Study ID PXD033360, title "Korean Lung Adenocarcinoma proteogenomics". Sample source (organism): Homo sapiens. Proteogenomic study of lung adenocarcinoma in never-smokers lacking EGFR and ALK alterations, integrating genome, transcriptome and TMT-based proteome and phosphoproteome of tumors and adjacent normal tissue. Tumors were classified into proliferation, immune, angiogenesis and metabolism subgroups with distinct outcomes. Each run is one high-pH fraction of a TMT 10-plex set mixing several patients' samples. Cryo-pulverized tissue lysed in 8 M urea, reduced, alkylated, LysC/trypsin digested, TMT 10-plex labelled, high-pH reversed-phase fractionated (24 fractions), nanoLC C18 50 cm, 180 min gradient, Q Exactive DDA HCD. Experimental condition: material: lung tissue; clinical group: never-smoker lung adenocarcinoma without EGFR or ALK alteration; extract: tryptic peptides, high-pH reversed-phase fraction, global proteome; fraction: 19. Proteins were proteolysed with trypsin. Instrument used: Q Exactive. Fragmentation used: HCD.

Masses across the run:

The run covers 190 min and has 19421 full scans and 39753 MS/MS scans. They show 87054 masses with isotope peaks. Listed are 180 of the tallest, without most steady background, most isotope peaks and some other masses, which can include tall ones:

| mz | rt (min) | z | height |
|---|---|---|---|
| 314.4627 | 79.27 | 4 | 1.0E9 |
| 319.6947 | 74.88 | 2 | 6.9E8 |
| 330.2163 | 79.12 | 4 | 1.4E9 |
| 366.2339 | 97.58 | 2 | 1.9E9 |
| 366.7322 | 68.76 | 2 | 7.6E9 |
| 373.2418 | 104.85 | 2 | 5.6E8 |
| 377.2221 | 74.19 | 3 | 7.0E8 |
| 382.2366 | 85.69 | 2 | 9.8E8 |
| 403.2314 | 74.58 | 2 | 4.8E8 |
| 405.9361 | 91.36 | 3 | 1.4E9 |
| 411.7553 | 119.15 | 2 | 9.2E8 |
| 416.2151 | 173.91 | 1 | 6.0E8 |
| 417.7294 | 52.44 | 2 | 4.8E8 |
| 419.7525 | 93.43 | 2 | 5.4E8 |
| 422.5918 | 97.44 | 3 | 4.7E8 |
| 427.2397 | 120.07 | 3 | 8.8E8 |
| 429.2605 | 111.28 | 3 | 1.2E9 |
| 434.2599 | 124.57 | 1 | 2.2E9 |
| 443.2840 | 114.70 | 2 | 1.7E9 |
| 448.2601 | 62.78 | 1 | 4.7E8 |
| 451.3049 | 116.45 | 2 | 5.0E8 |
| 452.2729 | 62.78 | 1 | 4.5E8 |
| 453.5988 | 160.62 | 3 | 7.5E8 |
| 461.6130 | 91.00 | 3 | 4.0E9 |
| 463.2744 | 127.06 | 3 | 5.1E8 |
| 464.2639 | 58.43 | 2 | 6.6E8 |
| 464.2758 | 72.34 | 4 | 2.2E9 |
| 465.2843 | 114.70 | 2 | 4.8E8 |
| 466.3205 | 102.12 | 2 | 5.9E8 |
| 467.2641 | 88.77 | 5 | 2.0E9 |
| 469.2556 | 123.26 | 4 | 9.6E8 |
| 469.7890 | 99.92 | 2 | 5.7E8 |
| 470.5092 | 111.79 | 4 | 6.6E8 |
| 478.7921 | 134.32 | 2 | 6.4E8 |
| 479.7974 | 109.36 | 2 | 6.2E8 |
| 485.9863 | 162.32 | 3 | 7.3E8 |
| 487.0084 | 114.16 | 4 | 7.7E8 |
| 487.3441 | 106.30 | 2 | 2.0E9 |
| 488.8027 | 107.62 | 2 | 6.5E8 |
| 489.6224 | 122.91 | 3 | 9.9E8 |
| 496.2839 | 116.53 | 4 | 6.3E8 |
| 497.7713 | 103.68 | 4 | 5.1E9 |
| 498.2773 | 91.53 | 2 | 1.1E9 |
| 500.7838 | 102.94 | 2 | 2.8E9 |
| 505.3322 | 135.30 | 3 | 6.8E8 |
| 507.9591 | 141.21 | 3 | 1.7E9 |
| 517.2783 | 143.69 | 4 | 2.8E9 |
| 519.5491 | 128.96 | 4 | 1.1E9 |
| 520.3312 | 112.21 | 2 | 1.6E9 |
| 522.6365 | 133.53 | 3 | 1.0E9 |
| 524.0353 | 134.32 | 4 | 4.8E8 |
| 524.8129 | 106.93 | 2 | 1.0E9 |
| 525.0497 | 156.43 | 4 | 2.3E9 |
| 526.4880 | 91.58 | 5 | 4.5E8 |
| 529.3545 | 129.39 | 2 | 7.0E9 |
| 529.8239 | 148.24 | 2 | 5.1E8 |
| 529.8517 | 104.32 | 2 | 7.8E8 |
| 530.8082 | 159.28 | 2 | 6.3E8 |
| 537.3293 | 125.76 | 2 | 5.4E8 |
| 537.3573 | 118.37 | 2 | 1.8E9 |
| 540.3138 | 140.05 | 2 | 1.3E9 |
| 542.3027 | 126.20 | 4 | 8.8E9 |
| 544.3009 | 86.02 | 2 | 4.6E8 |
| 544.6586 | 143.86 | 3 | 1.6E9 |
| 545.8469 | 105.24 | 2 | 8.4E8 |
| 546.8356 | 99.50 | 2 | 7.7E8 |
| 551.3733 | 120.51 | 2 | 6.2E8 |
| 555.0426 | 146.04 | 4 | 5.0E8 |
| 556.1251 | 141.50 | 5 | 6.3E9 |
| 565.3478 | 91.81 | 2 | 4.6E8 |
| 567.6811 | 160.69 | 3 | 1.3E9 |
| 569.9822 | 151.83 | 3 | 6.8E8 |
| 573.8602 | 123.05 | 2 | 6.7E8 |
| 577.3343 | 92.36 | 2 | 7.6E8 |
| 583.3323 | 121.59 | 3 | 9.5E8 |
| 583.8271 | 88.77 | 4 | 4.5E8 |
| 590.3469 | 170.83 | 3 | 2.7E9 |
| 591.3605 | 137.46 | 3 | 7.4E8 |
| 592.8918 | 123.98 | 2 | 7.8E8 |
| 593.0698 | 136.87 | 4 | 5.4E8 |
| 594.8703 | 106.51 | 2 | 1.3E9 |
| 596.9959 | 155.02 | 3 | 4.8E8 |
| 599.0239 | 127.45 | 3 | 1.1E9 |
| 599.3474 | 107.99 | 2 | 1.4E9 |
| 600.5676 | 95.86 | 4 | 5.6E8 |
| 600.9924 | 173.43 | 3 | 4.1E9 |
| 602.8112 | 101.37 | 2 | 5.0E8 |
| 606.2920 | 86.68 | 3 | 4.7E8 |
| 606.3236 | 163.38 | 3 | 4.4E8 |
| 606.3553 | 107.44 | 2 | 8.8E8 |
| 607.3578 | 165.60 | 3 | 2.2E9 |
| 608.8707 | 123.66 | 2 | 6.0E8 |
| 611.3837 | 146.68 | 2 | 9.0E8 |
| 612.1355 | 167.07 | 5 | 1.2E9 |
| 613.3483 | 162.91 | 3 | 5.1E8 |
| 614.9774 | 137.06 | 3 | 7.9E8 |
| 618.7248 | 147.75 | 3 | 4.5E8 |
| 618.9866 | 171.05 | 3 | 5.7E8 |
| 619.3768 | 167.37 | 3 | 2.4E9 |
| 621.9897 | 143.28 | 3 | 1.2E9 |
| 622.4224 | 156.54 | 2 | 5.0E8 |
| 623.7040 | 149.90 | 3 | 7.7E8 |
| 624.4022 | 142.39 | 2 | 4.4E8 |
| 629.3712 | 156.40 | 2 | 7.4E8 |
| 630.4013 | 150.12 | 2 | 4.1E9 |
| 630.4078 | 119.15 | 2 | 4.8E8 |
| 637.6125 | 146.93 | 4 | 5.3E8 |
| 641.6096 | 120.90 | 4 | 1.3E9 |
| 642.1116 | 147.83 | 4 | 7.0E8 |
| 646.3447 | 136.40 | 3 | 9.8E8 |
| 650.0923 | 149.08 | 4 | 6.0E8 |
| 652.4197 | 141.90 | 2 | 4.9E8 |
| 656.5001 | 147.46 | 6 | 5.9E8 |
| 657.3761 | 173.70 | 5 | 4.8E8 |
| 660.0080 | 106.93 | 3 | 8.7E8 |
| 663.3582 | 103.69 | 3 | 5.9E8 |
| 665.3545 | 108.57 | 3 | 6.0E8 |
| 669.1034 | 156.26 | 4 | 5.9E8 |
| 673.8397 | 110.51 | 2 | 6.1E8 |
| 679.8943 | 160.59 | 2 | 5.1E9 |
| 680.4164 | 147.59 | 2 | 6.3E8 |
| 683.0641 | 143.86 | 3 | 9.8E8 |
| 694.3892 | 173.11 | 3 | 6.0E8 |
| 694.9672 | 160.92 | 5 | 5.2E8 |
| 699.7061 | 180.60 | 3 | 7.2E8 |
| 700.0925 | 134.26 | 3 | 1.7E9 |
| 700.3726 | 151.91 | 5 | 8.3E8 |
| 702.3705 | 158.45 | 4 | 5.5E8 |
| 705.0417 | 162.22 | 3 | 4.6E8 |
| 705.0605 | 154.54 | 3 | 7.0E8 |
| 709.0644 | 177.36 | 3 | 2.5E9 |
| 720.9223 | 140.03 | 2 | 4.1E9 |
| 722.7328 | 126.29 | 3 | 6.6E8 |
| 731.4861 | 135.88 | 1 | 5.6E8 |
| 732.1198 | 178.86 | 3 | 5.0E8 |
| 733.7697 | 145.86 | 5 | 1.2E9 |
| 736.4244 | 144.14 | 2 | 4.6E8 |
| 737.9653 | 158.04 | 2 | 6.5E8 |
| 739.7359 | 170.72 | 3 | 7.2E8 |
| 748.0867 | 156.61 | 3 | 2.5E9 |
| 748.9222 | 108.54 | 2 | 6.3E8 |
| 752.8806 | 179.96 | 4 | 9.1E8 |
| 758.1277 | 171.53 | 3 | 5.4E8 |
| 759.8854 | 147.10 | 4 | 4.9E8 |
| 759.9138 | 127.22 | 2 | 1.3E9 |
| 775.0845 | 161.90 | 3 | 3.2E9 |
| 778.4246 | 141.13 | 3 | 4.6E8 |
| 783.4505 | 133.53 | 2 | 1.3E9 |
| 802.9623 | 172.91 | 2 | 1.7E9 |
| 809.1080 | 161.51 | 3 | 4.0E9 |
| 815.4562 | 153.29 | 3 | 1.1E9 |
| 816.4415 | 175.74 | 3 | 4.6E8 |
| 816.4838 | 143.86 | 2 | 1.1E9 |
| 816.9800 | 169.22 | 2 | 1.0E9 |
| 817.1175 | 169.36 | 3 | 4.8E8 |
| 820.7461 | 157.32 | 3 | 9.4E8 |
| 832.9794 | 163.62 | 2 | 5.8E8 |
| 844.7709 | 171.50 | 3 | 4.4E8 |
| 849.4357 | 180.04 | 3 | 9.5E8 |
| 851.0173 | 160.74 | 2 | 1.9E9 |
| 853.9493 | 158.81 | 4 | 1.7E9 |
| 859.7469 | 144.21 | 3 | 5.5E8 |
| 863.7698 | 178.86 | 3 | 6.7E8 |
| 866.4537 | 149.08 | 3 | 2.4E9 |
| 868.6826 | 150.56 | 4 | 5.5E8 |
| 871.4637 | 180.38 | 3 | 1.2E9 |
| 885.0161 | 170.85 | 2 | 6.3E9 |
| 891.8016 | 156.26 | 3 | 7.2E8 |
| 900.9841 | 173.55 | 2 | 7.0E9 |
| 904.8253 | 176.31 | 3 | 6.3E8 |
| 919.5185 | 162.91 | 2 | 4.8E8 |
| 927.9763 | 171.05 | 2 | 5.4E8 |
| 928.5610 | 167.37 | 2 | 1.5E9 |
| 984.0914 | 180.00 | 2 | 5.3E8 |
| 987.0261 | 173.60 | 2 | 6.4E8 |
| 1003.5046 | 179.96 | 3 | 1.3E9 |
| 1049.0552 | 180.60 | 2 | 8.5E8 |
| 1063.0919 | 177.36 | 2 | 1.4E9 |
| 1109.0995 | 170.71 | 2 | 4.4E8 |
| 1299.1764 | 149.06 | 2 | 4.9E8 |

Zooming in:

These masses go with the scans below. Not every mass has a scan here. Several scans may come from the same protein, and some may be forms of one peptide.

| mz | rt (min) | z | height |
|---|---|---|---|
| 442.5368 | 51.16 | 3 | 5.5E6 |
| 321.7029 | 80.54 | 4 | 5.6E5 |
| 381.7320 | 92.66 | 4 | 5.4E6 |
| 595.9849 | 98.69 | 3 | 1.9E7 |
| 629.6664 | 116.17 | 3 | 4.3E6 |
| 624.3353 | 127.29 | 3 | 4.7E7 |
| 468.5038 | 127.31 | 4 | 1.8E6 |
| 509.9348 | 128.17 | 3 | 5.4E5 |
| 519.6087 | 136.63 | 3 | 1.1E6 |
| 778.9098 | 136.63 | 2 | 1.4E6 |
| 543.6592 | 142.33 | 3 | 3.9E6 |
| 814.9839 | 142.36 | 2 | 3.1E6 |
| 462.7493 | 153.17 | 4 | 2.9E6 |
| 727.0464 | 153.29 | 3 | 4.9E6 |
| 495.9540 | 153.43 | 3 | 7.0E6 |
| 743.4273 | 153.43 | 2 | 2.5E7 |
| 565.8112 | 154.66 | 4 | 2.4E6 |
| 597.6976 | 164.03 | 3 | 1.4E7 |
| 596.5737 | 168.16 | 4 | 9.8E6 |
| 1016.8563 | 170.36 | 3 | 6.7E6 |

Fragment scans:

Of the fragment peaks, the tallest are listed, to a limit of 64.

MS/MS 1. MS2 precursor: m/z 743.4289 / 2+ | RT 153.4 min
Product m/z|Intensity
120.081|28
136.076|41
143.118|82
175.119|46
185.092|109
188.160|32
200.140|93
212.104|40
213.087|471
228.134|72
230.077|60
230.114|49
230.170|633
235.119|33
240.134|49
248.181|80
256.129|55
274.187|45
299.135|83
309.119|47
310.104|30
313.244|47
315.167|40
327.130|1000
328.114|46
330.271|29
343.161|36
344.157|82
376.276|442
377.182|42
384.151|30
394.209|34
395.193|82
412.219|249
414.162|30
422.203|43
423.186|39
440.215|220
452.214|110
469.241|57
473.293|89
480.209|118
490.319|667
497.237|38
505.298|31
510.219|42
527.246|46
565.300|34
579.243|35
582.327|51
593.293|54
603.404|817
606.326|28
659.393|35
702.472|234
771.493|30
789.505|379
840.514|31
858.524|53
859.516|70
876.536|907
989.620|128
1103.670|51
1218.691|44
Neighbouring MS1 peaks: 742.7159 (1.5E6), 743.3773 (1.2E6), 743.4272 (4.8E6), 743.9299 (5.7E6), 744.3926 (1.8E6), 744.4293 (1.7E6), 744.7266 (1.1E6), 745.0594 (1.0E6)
Top candidate: GLPDNISSVLNK[TMT6plex] (almost certain, 99%)
Matched peaks:
y(1) 376.276
y(2) 490.319
y(3) 603.404
y(4) 702.472
y(5) 789.505
y(6) 876.536
y(7) 989.620
y(8) 1103.670
y(9) 1218.691
b(5) 497.237
y(2)-NH3 473.293
y(5)-H2O 771.493
y(6)-H2O 858.524
y(6)-NH3 859.516
b(5)-NH3 480.209
b(6)-NH3 593.293
a(2) 143.118
a(5) 469.241
int(PD-CO) 185.092
int(NI-CO) 200.140
int(PD) 213.087
int(NI) 228.134
int(DN) 230.077
int(NIS) 315.167
int(PDN) 327.130
int(DNI) 343.161
int(LPDN) 440.215
int(PDNIS) 527.246
intact tag 230.170

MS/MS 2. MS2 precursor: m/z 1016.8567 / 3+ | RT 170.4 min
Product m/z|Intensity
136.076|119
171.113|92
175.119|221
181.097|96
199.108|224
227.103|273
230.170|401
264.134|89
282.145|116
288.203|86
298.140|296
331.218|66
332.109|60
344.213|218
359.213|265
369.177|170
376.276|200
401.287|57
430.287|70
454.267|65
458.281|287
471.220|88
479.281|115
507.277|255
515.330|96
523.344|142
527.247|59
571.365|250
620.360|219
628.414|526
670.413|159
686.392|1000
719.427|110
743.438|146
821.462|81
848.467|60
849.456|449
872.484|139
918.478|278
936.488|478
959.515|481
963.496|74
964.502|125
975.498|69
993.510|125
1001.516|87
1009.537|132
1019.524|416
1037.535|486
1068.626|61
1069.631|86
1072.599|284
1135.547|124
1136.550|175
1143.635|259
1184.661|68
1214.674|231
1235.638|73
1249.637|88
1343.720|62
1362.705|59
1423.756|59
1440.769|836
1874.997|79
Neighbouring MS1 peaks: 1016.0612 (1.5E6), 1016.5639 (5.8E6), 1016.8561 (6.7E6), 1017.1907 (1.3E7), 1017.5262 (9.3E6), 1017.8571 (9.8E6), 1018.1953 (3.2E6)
Top candidate: [TMT6plex]-EVLDYSTPTTNGTPEAALSEDINLIR (almost certain, 99%)
Matched peaks:
y(1) 175.119
y(2) 288.203
y(3) 401.287
y(4) 515.330
y(5) 628.414
y(6) 743.438
y(7) 872.484
y(8) 959.515
y(9) 1072.599
y(10) 1143.635
y(11) 1214.674
y(12) 1343.720
y(13) 1440.769
b(1) 359.213
b(2) 458.281
b(3) 571.365
b(4) 686.392
b(5) 849.456
b(6) 936.488
b(7) 1037.535
b(9) 1235.638
b(6)-H2O 918.478
b(7)-H2O 1019.524
a(1) 331.218
a(2) 430.287
a(5) 821.462
a(7) 1009.537
int(TP-CO) 171.113
int(TP-H2O) 181.097
int(TP) 199.108
int(PE) 227.103
int(PEA) 298.140
int(SED) 332.109
int(PEAA) 369.177
int(PTTNG) 471.220
immonium Y 136.076
intact tag 230.170
Apparently also in the isolation window: [TMT6plex]-NYIVEDGDIIFFK[TMT6plex], 2+, precursor 1016.06. Ions: y(1) 376.276, b(2) 507.277, y(2) 523.344, b(3) 620.360, y(3) 670.413, b(4) 719.427, b(5) 848.467, b(6) 963.496, y(7) 1068.626, b(8) 1135.547

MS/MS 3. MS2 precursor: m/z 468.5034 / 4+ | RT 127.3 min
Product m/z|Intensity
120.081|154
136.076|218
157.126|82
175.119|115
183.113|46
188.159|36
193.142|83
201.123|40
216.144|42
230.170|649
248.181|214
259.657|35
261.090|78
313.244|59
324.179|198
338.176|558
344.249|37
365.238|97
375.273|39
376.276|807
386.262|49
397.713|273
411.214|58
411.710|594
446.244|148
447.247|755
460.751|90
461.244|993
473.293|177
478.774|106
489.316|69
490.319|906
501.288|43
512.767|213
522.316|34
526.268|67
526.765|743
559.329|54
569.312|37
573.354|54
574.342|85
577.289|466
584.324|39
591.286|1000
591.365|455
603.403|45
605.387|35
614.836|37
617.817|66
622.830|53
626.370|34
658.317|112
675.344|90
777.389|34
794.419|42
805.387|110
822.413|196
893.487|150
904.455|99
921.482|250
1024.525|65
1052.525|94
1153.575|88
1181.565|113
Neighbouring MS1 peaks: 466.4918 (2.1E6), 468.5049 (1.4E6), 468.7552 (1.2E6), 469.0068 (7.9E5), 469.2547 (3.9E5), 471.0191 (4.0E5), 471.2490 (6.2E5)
Top candidate: [TMT6plex]-RC[Carbamidomethyl]EFVMEVTNK[TMT6plex] (almost certain, 99%)
Matched peaks:
y(1) 376.276
y(2) 490.319
y(3) 591.365
b(3) 675.344
b(3)++ 338.176
b(4) 822.413
b(4)++ 411.710
b(5) 921.482
b(5)++ 461.244
b(6) 1052.525
b(6)++ 526.765
b(7) 1181.565
b(7)++ 591.286
y(2)-NH3 473.293
y(3)-H2O 573.354
y(3)-NH3 574.342
b(3)-NH3 658.317
b(4)-NH3 805.387
b(5)-NH3 904.455
a(4) 794.419
a(5) 893.487
a(6) 1024.525
a(7) 1153.575
int(VT-H2O) 183.113
int(VT) 201.123
int(ME) 261.090
immonium F 120.081
intact tag 230.170

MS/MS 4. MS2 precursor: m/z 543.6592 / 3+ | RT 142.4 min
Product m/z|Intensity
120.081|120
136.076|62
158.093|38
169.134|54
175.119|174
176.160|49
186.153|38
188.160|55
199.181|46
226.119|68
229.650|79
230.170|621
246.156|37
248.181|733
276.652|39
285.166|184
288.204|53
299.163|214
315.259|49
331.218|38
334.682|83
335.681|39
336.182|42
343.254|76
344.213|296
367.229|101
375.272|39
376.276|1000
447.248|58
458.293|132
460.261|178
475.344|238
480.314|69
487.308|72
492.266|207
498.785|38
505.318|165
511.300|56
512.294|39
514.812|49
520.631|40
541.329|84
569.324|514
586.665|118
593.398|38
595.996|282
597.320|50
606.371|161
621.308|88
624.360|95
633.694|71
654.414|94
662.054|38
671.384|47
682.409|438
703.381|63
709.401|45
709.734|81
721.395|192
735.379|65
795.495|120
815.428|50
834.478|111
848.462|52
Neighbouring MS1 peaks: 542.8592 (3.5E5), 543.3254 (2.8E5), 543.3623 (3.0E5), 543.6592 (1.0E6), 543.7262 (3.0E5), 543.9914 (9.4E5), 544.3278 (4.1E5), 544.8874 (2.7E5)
Top candidate: [TMT6plex]-NPQLIIDTEK[TMT6plex] (almost certain, 99%)
Matched peaks:
y(1) 376.276
y(2) 505.318
y(3) 606.371
y(4) 721.395
y(5) 834.478
b(1) 344.213
b(3) 569.324
b(4) 682.409
b(5) 795.495
y(2)-H2O 487.308
y(4)-H2O 703.381
a(3) 541.329
a(4) 654.414
intact tag 230.170

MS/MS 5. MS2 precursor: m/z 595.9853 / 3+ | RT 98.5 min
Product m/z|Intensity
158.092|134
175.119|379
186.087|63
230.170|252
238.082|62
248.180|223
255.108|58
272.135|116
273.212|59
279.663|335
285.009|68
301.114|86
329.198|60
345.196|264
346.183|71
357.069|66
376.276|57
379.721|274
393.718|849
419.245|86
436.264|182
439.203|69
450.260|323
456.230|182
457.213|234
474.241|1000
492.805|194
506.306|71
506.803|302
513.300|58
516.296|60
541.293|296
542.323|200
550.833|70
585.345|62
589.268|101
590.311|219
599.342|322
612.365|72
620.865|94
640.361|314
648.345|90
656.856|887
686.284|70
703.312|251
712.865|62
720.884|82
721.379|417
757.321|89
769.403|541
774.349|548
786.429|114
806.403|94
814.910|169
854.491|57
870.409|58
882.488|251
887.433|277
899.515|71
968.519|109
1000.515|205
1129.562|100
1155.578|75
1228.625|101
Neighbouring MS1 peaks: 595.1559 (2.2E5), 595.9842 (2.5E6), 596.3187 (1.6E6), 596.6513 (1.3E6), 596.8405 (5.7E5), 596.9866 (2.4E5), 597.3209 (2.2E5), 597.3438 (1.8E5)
Top candidate: [TMT6plex]-N[Deamidated]GRVEIIANDQGNR (almost certain, 99%)
Matched peaks:
y(1) 175.119
y(3) 346.183
y(4) 474.241
y(5) 589.268
y(6) 703.312
y(7) 774.349
y(8) 887.433
y(9) 1000.515
y(10) 1129.562
y(11) 1228.625
y(13)++ 721.379
b(1) 345.196
b(3)++ 279.663
b(4)++ 329.198
b(5) 786.429
b(5)++ 393.718
b(6) 899.515
b(6)++ 450.260
b(7)++ 506.803
b(8)++ 542.323
b(9)++ 599.342
b(10)++ 656.856
b(11)++ 720.884
y(1)-NH3 158.092
y(2)-NH3 272.135
y(4)-H2O 456.230
y(4)-NH3 457.213
y(6)-NH3 686.284
y(7)-NH3 757.321
y(8)-NH3 870.409
y(13)-NH3++ 712.865
b(3)-NH3 541.293
b(4)-NH3 640.361
b(5)-NH3 769.403
b(6)-NH3 882.488
b(10)-NH3++ 648.345
precursor-NH3+++ 590.311
int(AN) 186.087
int(AND) 301.114
intact tag 230.170

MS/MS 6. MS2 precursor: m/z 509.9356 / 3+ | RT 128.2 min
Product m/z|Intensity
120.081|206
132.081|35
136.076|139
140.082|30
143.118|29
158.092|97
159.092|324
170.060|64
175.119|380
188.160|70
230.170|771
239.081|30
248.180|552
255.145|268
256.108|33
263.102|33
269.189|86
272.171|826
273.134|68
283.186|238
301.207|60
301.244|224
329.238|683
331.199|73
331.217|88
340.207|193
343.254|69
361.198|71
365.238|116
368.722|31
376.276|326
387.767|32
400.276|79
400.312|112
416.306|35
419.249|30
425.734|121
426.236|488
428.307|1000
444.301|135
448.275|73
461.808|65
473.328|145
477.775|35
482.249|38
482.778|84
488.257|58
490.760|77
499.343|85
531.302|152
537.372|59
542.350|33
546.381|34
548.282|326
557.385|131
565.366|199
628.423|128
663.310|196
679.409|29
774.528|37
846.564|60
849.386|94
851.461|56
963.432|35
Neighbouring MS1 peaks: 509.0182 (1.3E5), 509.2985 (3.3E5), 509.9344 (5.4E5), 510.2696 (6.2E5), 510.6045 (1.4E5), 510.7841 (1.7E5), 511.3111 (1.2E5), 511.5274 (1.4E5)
Top candidate: [TMT6plex]-VVHNWDFEPR (almost certain, 99%)
Matched peaks:
y(1) 175.119
y(2) 272.171
y(4) 548.282
y(5) 663.310
y(6) 849.386
y(7) 963.432
b(1) 329.238
b(2) 428.307
b(3) 565.366
b(3)++ 283.186
b(4) 679.409
b(4)++ 340.207
b(6)++ 490.760
y(1)-NH3 158.092
y(2)-NH3 255.145
b(4)-H2O++ 331.199
b(6)-NH3++ 482.249
a(1) 301.244
a(2) 400.312
a(3) 537.372
int(DF) 263.102
immonium F 120.081
immonium W 159.092
intact tag 230.170

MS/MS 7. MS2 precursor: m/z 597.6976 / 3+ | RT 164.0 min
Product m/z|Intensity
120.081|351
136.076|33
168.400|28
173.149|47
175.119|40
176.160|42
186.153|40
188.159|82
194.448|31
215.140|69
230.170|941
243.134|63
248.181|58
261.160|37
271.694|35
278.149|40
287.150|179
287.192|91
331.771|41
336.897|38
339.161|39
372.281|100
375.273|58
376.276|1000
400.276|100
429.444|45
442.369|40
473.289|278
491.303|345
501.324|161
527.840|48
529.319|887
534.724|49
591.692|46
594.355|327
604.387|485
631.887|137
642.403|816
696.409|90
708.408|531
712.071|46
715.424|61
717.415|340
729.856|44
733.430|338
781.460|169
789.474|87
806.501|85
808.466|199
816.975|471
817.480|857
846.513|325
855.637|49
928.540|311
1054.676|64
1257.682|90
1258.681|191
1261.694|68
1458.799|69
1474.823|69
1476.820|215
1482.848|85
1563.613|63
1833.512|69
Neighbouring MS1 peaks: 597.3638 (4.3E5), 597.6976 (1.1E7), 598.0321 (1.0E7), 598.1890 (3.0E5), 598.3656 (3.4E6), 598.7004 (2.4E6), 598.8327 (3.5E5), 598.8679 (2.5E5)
Top candidate: [TMT6plex]-GLELFRLELDK[TMT6plex] (almost certain, 99%)
Matched peaks:
y(1) 376.276
y(2) 491.303
y(3) 604.387
y(4) 733.430
y(5) 846.513
y(8)++ 631.887
y(9)++ 696.409
b(1) 287.192
b(2) 400.276
b(3) 529.319
b(4) 642.403
b(5) 789.474
b(6)++ 473.289
b(8)++ 594.355
b(10)++ 708.408
y(4)-H2O 715.424
b(6)-NH3 928.540
a(2) 372.281
a(3) 501.324
precursor-H2O+++ 591.692
int(LE-CO) 215.140
int(LE) 243.134
int(LF) 261.160
immonium F 120.081
intact tag 230.170

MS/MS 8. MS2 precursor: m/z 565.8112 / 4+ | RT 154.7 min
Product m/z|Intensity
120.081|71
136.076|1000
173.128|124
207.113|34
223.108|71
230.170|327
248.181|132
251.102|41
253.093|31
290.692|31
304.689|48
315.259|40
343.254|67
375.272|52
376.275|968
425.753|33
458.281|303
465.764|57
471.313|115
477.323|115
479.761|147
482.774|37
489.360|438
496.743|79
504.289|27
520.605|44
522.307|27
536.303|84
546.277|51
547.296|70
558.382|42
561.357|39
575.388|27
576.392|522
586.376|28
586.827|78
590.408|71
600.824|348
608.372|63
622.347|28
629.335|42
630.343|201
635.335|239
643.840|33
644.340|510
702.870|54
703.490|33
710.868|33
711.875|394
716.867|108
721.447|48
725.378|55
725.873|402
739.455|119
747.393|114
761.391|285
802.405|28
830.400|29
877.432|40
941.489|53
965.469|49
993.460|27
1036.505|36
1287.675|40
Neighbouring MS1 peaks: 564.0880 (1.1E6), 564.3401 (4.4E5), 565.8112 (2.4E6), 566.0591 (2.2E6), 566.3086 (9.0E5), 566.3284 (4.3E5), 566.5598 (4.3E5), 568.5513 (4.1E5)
Top candidate: [TMT6plex]-IDTRNELESYAYSLK[TMT6plex] (almost certain, 99%)
Matched peaks:
y(1) 376.275
y(2) 489.360
y(3) 576.392
y(4) 739.455
b(1) 343.254
b(2) 458.281
b(6)++ 479.761
b(7)++ 536.303
b(8)++ 600.824
b(9) 1287.675
b(9)++ 644.340
b(10)++ 725.873
b(11)++ 761.391
y(3)-H2O 558.382
y(4)-H2O 721.447
b(6)-NH3 941.489
b(9)-H2O++ 635.335
b(10)-H2O++ 716.867
b(13)-H2O++ 877.432
a(1) 315.259
int(SY-CO) 223.108
int(SY) 251.102
immonium Y 136.076
intact tag 230.170

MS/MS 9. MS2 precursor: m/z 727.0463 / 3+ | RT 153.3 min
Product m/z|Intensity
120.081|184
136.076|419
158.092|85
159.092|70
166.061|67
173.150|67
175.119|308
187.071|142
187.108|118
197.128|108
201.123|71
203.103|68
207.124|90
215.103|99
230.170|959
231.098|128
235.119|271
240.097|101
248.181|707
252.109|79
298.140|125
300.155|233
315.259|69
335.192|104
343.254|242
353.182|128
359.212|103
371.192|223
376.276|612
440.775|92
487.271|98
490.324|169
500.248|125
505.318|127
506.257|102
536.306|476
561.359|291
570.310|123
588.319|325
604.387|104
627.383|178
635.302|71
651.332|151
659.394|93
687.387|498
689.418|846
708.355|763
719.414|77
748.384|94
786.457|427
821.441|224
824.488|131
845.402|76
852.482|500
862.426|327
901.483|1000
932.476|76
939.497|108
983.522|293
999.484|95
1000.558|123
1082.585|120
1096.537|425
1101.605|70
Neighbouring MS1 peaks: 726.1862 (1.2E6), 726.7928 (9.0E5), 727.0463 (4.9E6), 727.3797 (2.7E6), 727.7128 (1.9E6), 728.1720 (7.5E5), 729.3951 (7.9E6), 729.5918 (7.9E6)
Top candidate: [TMT6plex]-EQTVVDVTEQLGDC[Carbamidomethyl]K[TMT6plex] (almost certain, 99%)
Matched peaks:
y(1) 376.276
y(2) 536.306
y(3) 651.332
y(4) 708.355
y(5) 821.441
b(1) 359.212
b(2) 487.271
b(3) 588.319
b(4) 687.387
b(5) 786.457
b(6) 901.483
b(7) 1000.558
b(8) 1101.605
y(6)-NH3 932.476
b(3)-H2O 570.310
b(7)-NH3 983.522
a(4) 659.394
int(EQL-H2O) 353.182
int(EQL) 371.192
intact tag 230.170

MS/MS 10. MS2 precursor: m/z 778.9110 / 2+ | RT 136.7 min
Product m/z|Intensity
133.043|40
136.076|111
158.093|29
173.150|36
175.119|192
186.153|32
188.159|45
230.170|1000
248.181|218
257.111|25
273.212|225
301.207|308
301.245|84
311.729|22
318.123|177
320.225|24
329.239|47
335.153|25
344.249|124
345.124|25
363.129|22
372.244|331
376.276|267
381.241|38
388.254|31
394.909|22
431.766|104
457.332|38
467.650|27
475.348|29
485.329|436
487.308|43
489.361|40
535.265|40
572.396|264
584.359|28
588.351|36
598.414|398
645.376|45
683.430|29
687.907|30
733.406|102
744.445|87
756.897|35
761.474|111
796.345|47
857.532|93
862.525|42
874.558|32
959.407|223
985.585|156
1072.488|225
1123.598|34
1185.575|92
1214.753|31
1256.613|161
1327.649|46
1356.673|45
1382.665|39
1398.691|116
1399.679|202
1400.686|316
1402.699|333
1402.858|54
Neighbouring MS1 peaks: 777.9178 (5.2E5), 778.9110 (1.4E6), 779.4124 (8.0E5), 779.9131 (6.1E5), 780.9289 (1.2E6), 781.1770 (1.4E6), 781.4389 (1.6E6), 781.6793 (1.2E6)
Top candidate: [TMT6plex]-AALIYTC[Carbamidomethyl]TVC[Carbamidomethyl]R (almost certain, 99%)
Matched peaks:
y(1) 175.119
y(2) 335.153
y(4) 535.265
y(6) 796.345
y(7) 959.407
y(8) 1072.488
y(9) 1185.575
y(10) 1256.613
b(1) 301.207
b(2) 372.244
b(3) 485.329
b(4) 598.414
b(5) 761.474
b(6) 862.525
b(8) 1123.598
y(1)-NH3 158.093
y(2)-NH3 318.123
a(1) 273.212
a(2) 344.249
a(3) 457.332
immonium C(cam) 133.043
immonium Y 136.076
intact tag 230.170

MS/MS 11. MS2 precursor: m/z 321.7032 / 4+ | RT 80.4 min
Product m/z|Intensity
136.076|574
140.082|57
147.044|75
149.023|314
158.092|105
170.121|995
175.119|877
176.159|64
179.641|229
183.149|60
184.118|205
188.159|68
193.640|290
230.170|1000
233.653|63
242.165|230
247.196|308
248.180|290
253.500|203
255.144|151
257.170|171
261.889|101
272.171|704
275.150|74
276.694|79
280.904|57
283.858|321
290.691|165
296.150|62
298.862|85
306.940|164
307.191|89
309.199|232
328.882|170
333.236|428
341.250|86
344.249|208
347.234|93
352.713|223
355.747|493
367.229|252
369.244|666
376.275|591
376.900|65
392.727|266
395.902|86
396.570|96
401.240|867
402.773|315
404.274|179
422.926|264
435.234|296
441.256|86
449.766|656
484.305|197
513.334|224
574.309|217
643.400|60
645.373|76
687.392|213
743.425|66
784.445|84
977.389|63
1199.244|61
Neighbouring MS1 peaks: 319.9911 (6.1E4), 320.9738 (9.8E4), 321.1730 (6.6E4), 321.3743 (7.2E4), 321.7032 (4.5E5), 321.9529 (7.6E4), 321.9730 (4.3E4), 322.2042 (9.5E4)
Top candidate: [TMT6plex]-RPPLRYPR (almost certain, 99%)
Matched peaks:
y(1) 175.119
y(2) 272.171
y(3) 435.234
y(5)++ 352.713
y(6)++ 401.240
y(7)++ 449.766
b(1)++ 193.640
b(2)++ 242.165
b(3)++ 290.691
b(4)++ 347.234
b(5)+++ 283.858
y(1)-NH3 158.092
y(2)-NH3 255.144
y(4)-NH3 574.309
y(5)-NH3 687.392
y(6)-NH3 784.445
y(6)-NH3++ 392.727
y(7)-NH3++ 441.256
b(2)-NH3++ 233.653
immonium Y 136.076
intact tag 230.170

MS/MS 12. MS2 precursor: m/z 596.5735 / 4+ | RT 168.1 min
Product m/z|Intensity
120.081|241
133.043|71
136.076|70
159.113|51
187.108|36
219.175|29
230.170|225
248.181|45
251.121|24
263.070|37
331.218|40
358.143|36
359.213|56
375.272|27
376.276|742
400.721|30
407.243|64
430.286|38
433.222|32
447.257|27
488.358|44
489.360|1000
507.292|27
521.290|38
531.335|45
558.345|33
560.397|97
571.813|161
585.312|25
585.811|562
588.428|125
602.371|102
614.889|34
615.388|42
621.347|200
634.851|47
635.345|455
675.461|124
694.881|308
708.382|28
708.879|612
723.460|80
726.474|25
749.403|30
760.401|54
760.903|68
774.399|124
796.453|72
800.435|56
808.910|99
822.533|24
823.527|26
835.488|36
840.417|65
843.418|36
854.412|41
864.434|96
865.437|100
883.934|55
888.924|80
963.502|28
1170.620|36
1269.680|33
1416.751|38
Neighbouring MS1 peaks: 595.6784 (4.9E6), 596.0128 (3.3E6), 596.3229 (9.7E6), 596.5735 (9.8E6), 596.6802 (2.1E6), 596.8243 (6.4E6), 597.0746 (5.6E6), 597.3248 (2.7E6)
Top candidate: [TMT6plex]-ELNARPMEVFMC[Carbamidomethyl]SVLK[TMT6plex] picked at isotope +1 (almost certain, 99%)
Matched peaks:
y(1) 376.276
y(2) 489.360
y(3) 588.428
y(4) 675.461
y(5) 835.488
b(1) 359.213
b(5)++ 407.243
b(7)++ 521.290
b(8) 1170.620
b(8)++ 585.811
b(9) 1269.680
b(9)++ 635.345
b(10) 1416.751
b(10)++ 708.879
b(11)++ 774.399
b(12)++ 854.412
b(5)-NH3 796.453
b(6)-NH3++ 447.257
b(13)-H2O++ 888.924
a(1) 331.218
a(3) 558.345
int(SV-CO) 159.113
int(SV) 187.108
int(PME) 358.143
immonium F 120.081
immonium C(cam) 133.043
intact tag 230.170

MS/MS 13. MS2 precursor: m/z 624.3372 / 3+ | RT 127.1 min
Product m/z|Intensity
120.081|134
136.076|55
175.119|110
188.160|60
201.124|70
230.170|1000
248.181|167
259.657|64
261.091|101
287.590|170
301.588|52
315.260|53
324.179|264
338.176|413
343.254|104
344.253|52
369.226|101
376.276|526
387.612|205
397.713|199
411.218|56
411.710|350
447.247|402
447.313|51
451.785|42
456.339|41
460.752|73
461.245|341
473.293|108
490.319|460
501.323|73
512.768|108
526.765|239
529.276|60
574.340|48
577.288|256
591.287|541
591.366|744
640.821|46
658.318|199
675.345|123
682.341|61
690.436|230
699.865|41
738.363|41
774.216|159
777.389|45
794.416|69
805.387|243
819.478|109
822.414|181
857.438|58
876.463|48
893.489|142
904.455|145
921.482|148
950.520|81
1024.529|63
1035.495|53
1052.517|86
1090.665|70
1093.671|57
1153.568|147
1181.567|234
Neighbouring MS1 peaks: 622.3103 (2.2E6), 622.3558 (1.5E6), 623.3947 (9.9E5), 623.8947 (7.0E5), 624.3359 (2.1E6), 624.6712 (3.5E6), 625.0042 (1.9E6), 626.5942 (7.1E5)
The same neutral mass as scan 3, in a different charge state and at about the same time. Shared peaks include scan 3's b(5)++, b(6), b(6)++, b(7), b(7)++, y(1), y(2) and y(3).
Top candidate: [TMT6plex]-RC[Carbamidomethyl]EFVMEVTNK[TMT6plex] (almost certain, 99%)
Matched peaks:
y(1) 376.276
y(2) 490.319
y(3) 591.366
y(4) 690.436
y(5) 819.478
y(6) 950.520
b(3) 675.345
b(3)++ 338.176
b(4) 822.414
b(4)++ 411.710
b(5) 921.482
b(5)++ 461.245
b(6) 1052.517
b(6)++ 526.765
b(7) 1181.567
b(7)++ 591.287
b(8)++ 640.821
y(2)-NH3 473.293
y(3)-NH3 574.340
b(2)-NH3 529.276
b(3)-NH3 658.318
b(4)-NH3 805.387
b(5)-NH3 904.455
b(6)-NH3 1035.495
b(9)-H2O++ 682.341
a(4) 794.416
a(5) 893.489
a(6) 1024.529
a(7) 1153.568
int(VT) 201.124
int(ME) 261.091
immonium F 120.081
intact tag 230.170

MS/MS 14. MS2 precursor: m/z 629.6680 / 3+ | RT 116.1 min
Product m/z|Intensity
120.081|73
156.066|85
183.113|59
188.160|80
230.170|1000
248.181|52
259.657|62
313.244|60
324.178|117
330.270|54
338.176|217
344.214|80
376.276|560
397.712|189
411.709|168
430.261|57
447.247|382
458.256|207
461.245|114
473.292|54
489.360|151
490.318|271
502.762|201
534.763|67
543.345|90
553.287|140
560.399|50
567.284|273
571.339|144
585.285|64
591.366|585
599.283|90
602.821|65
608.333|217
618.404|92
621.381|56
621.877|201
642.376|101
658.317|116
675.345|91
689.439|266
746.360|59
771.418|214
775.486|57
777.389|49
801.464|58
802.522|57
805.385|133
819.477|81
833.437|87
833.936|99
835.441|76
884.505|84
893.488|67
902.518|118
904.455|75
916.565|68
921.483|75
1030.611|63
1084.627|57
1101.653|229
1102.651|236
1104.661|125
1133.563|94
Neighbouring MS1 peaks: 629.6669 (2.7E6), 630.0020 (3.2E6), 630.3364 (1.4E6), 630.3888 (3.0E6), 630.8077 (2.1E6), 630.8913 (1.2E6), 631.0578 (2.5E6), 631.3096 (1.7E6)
Relative to scan 13, this peptide measures about 15.99 Da heavier. The peaks in common include that scan's b(3)++, b(4)++, b(5), b(5)++, y(1), y(2), y(3) and y(5). Moved by the same mass, divided by the ion's charge: that scan's b(6)++ to 534.763, b(7)++ to 599.283.
Top candidate: [TMT6plex]-RC[Carbamidomethyl]EFVM[Oxidation]EVTNK[TMT6plex] (almost certain, 99%)
Matched peaks:
y(1) 376.276
y(2) 490.318
y(3) 591.366
y(5) 819.477
b(3) 675.345
b(3)++ 338.176
b(4)++ 411.709
b(5) 921.483
b(5)++ 461.245
b(6)++ 534.763
b(7)++ 599.283
y(2)-NH3 473.292
y(5)-H2O 801.464
y(6)-CH4SO 902.518
b(3)-NH3 658.317
b(4)-NH3 805.385
b(5)-NH3 904.455
b(7)-CH4SO 1133.563
a(5) 893.488
precursor-CH4SO+++ 608.333
immonium F 120.081
intact tag 230.170
Apparently also in the isolation window: [TMT6plex]-NNIAEIK[TMT6plex], 2+, precursor 630.39. Ions: b(2) 458.256, y(2) 489.360, b(3) 571.339, y(3) 618.404, b(4) 642.376, y(4) 689.439, b(5) 771.418, y(5) 802.522, b(6) 884.505, y(6) 916.565

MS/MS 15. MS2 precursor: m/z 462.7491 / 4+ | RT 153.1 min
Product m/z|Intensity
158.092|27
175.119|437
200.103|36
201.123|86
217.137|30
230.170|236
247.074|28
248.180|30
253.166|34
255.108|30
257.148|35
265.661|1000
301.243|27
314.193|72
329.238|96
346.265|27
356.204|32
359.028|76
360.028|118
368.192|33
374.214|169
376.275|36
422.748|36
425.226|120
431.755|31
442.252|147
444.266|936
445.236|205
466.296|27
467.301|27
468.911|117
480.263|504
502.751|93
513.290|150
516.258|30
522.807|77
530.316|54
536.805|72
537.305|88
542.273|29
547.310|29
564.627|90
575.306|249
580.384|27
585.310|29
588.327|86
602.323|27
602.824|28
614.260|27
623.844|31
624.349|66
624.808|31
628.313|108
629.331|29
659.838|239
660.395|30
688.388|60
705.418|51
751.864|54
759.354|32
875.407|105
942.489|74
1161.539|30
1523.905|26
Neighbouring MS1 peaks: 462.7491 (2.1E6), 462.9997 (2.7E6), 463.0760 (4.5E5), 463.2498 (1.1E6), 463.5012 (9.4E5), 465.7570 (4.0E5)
Top candidate: [TMT6plex]-VDMLRDIMDAQRR (almost certain, 99%)
Matched peaks:
y(1) 175.119
y(4) 530.316
y(4)++ 265.661
y(7)++ 445.236
y(8)++ 502.751
y(11)+++ 468.911
b(1) 329.238
b(2) 444.266
b(3) 575.306
b(4) 688.388
b(5)++ 422.748
b(6)++ 480.263
b(7)++ 536.805
b(8)++ 602.323
b(9)++ 659.838
y(1)-NH3 158.092
y(2)-NH3 314.193
y(3)-NH3 442.252
y(4)-NH3 513.290
y(4)-NH3++ 257.148
y(5)-NH3 628.313
y(6)-NH3 759.354
y(12)-NH3++ 751.864
b(6)-NH3 942.489
a(1) 301.243
a(3) 547.310
a(4) 660.395
int(AQ) 200.103
int(DM) 247.074
int(AQR) 356.204
int(DMLR) 516.258
intact tag 230.170
b(7)++ M+1 537.305
b(8)++ M+1 602.824

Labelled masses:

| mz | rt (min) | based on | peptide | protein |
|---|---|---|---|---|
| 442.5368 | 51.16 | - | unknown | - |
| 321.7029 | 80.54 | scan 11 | [TMT6plex]-RPPLRYPR | TOR1AIP1 |
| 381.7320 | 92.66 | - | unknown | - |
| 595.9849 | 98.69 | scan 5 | [TMT6plex]-N[Deamidated]GRVEIIANDQGNR | HSPA5 |
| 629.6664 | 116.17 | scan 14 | [TMT6plex]-RC[Carbamidomethyl]EFVM[Oxidation]EVTNK[TMT6plex] | UGP2 |
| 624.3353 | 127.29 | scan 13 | [TMT6plex]-RC[Carbamidomethyl]EFVMEVTNK[TMT6plex] | UGP2 |
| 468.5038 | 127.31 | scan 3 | [TMT6plex]-RC[Carbamidomethyl]EFVMEVTNK[TMT6plex] | UGP2 |
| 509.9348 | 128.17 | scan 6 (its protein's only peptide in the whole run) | [TMT6plex]-VVHNWDFEPR | DEF8 (rests on one peptide) |
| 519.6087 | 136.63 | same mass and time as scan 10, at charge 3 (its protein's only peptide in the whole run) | [TMT6plex]-AALIYTC[Carbamidomethyl]TVC[Carbamidomethyl]R | ZNF706 (rests on one peptide) |
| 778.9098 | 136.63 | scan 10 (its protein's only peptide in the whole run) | [TMT6plex]-AALIYTC[Carbamidomethyl]TVC[Carbamidomethyl]R | ZNF706 (rests on one peptide) |
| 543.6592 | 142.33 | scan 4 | [TMT6plex]-NPQLIIDTEK[TMT6plex] | NLRP2 |
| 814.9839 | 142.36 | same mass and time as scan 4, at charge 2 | [TMT6plex]-NPQLIIDTEK[TMT6plex] | NLRP2 |
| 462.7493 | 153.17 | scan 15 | [TMT6plex]-VDMLRDIMDAQRR | SRPRA |
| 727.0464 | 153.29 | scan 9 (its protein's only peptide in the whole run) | [TMT6plex]-EQTVVDVTEQLGDC[Carbamidomethyl]K[TMT6plex] | RPAP2 (rests on one peptide) |
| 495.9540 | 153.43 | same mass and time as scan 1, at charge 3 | GLPDNISSVLNK[TMT6plex] | UGP2 |
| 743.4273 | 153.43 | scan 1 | GLPDNISSVLNK[TMT6plex] | UGP2 |
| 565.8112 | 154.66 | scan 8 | [TMT6plex]-IDTRNELESYAYSLK[TMT6plex] | HSPA5 |
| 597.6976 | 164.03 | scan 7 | [TMT6plex]-GLELFRLELDK[TMT6plex] | C17orf75 |
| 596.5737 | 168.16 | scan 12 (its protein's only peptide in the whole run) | [TMT6plex]-ELNARPMEVFMC[Carbamidomethyl]SVLK[TMT6plex] picked at isotope +1 | SAR1A (rests on one peptide) |
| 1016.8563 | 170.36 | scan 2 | [TMT6plex]-EVLDYSTPTTNGTPEAALSEDINLIR | SRPRA |

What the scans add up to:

- Scans 1, 3, 13 and 14: 2 peptides of UTP--glucose-1-phosphate uridylyltransferase (UGP2, Q16851). These scans cover residues 96-107 and 275-285 of its 508 residues.
- Scans 2 and 15: 2 peptides of Signal recognition particle receptor subunit alpha (SRPRA, P08240). These scans cover residues 257-282 and 403-415 of its 638 residues.
- Scans 5 and 8: 2 peptides of Endoplasmic reticulum chaperone BiP (HSPA5, P11021). These scans cover residues 47-60 and 559-573 of its 654 residues.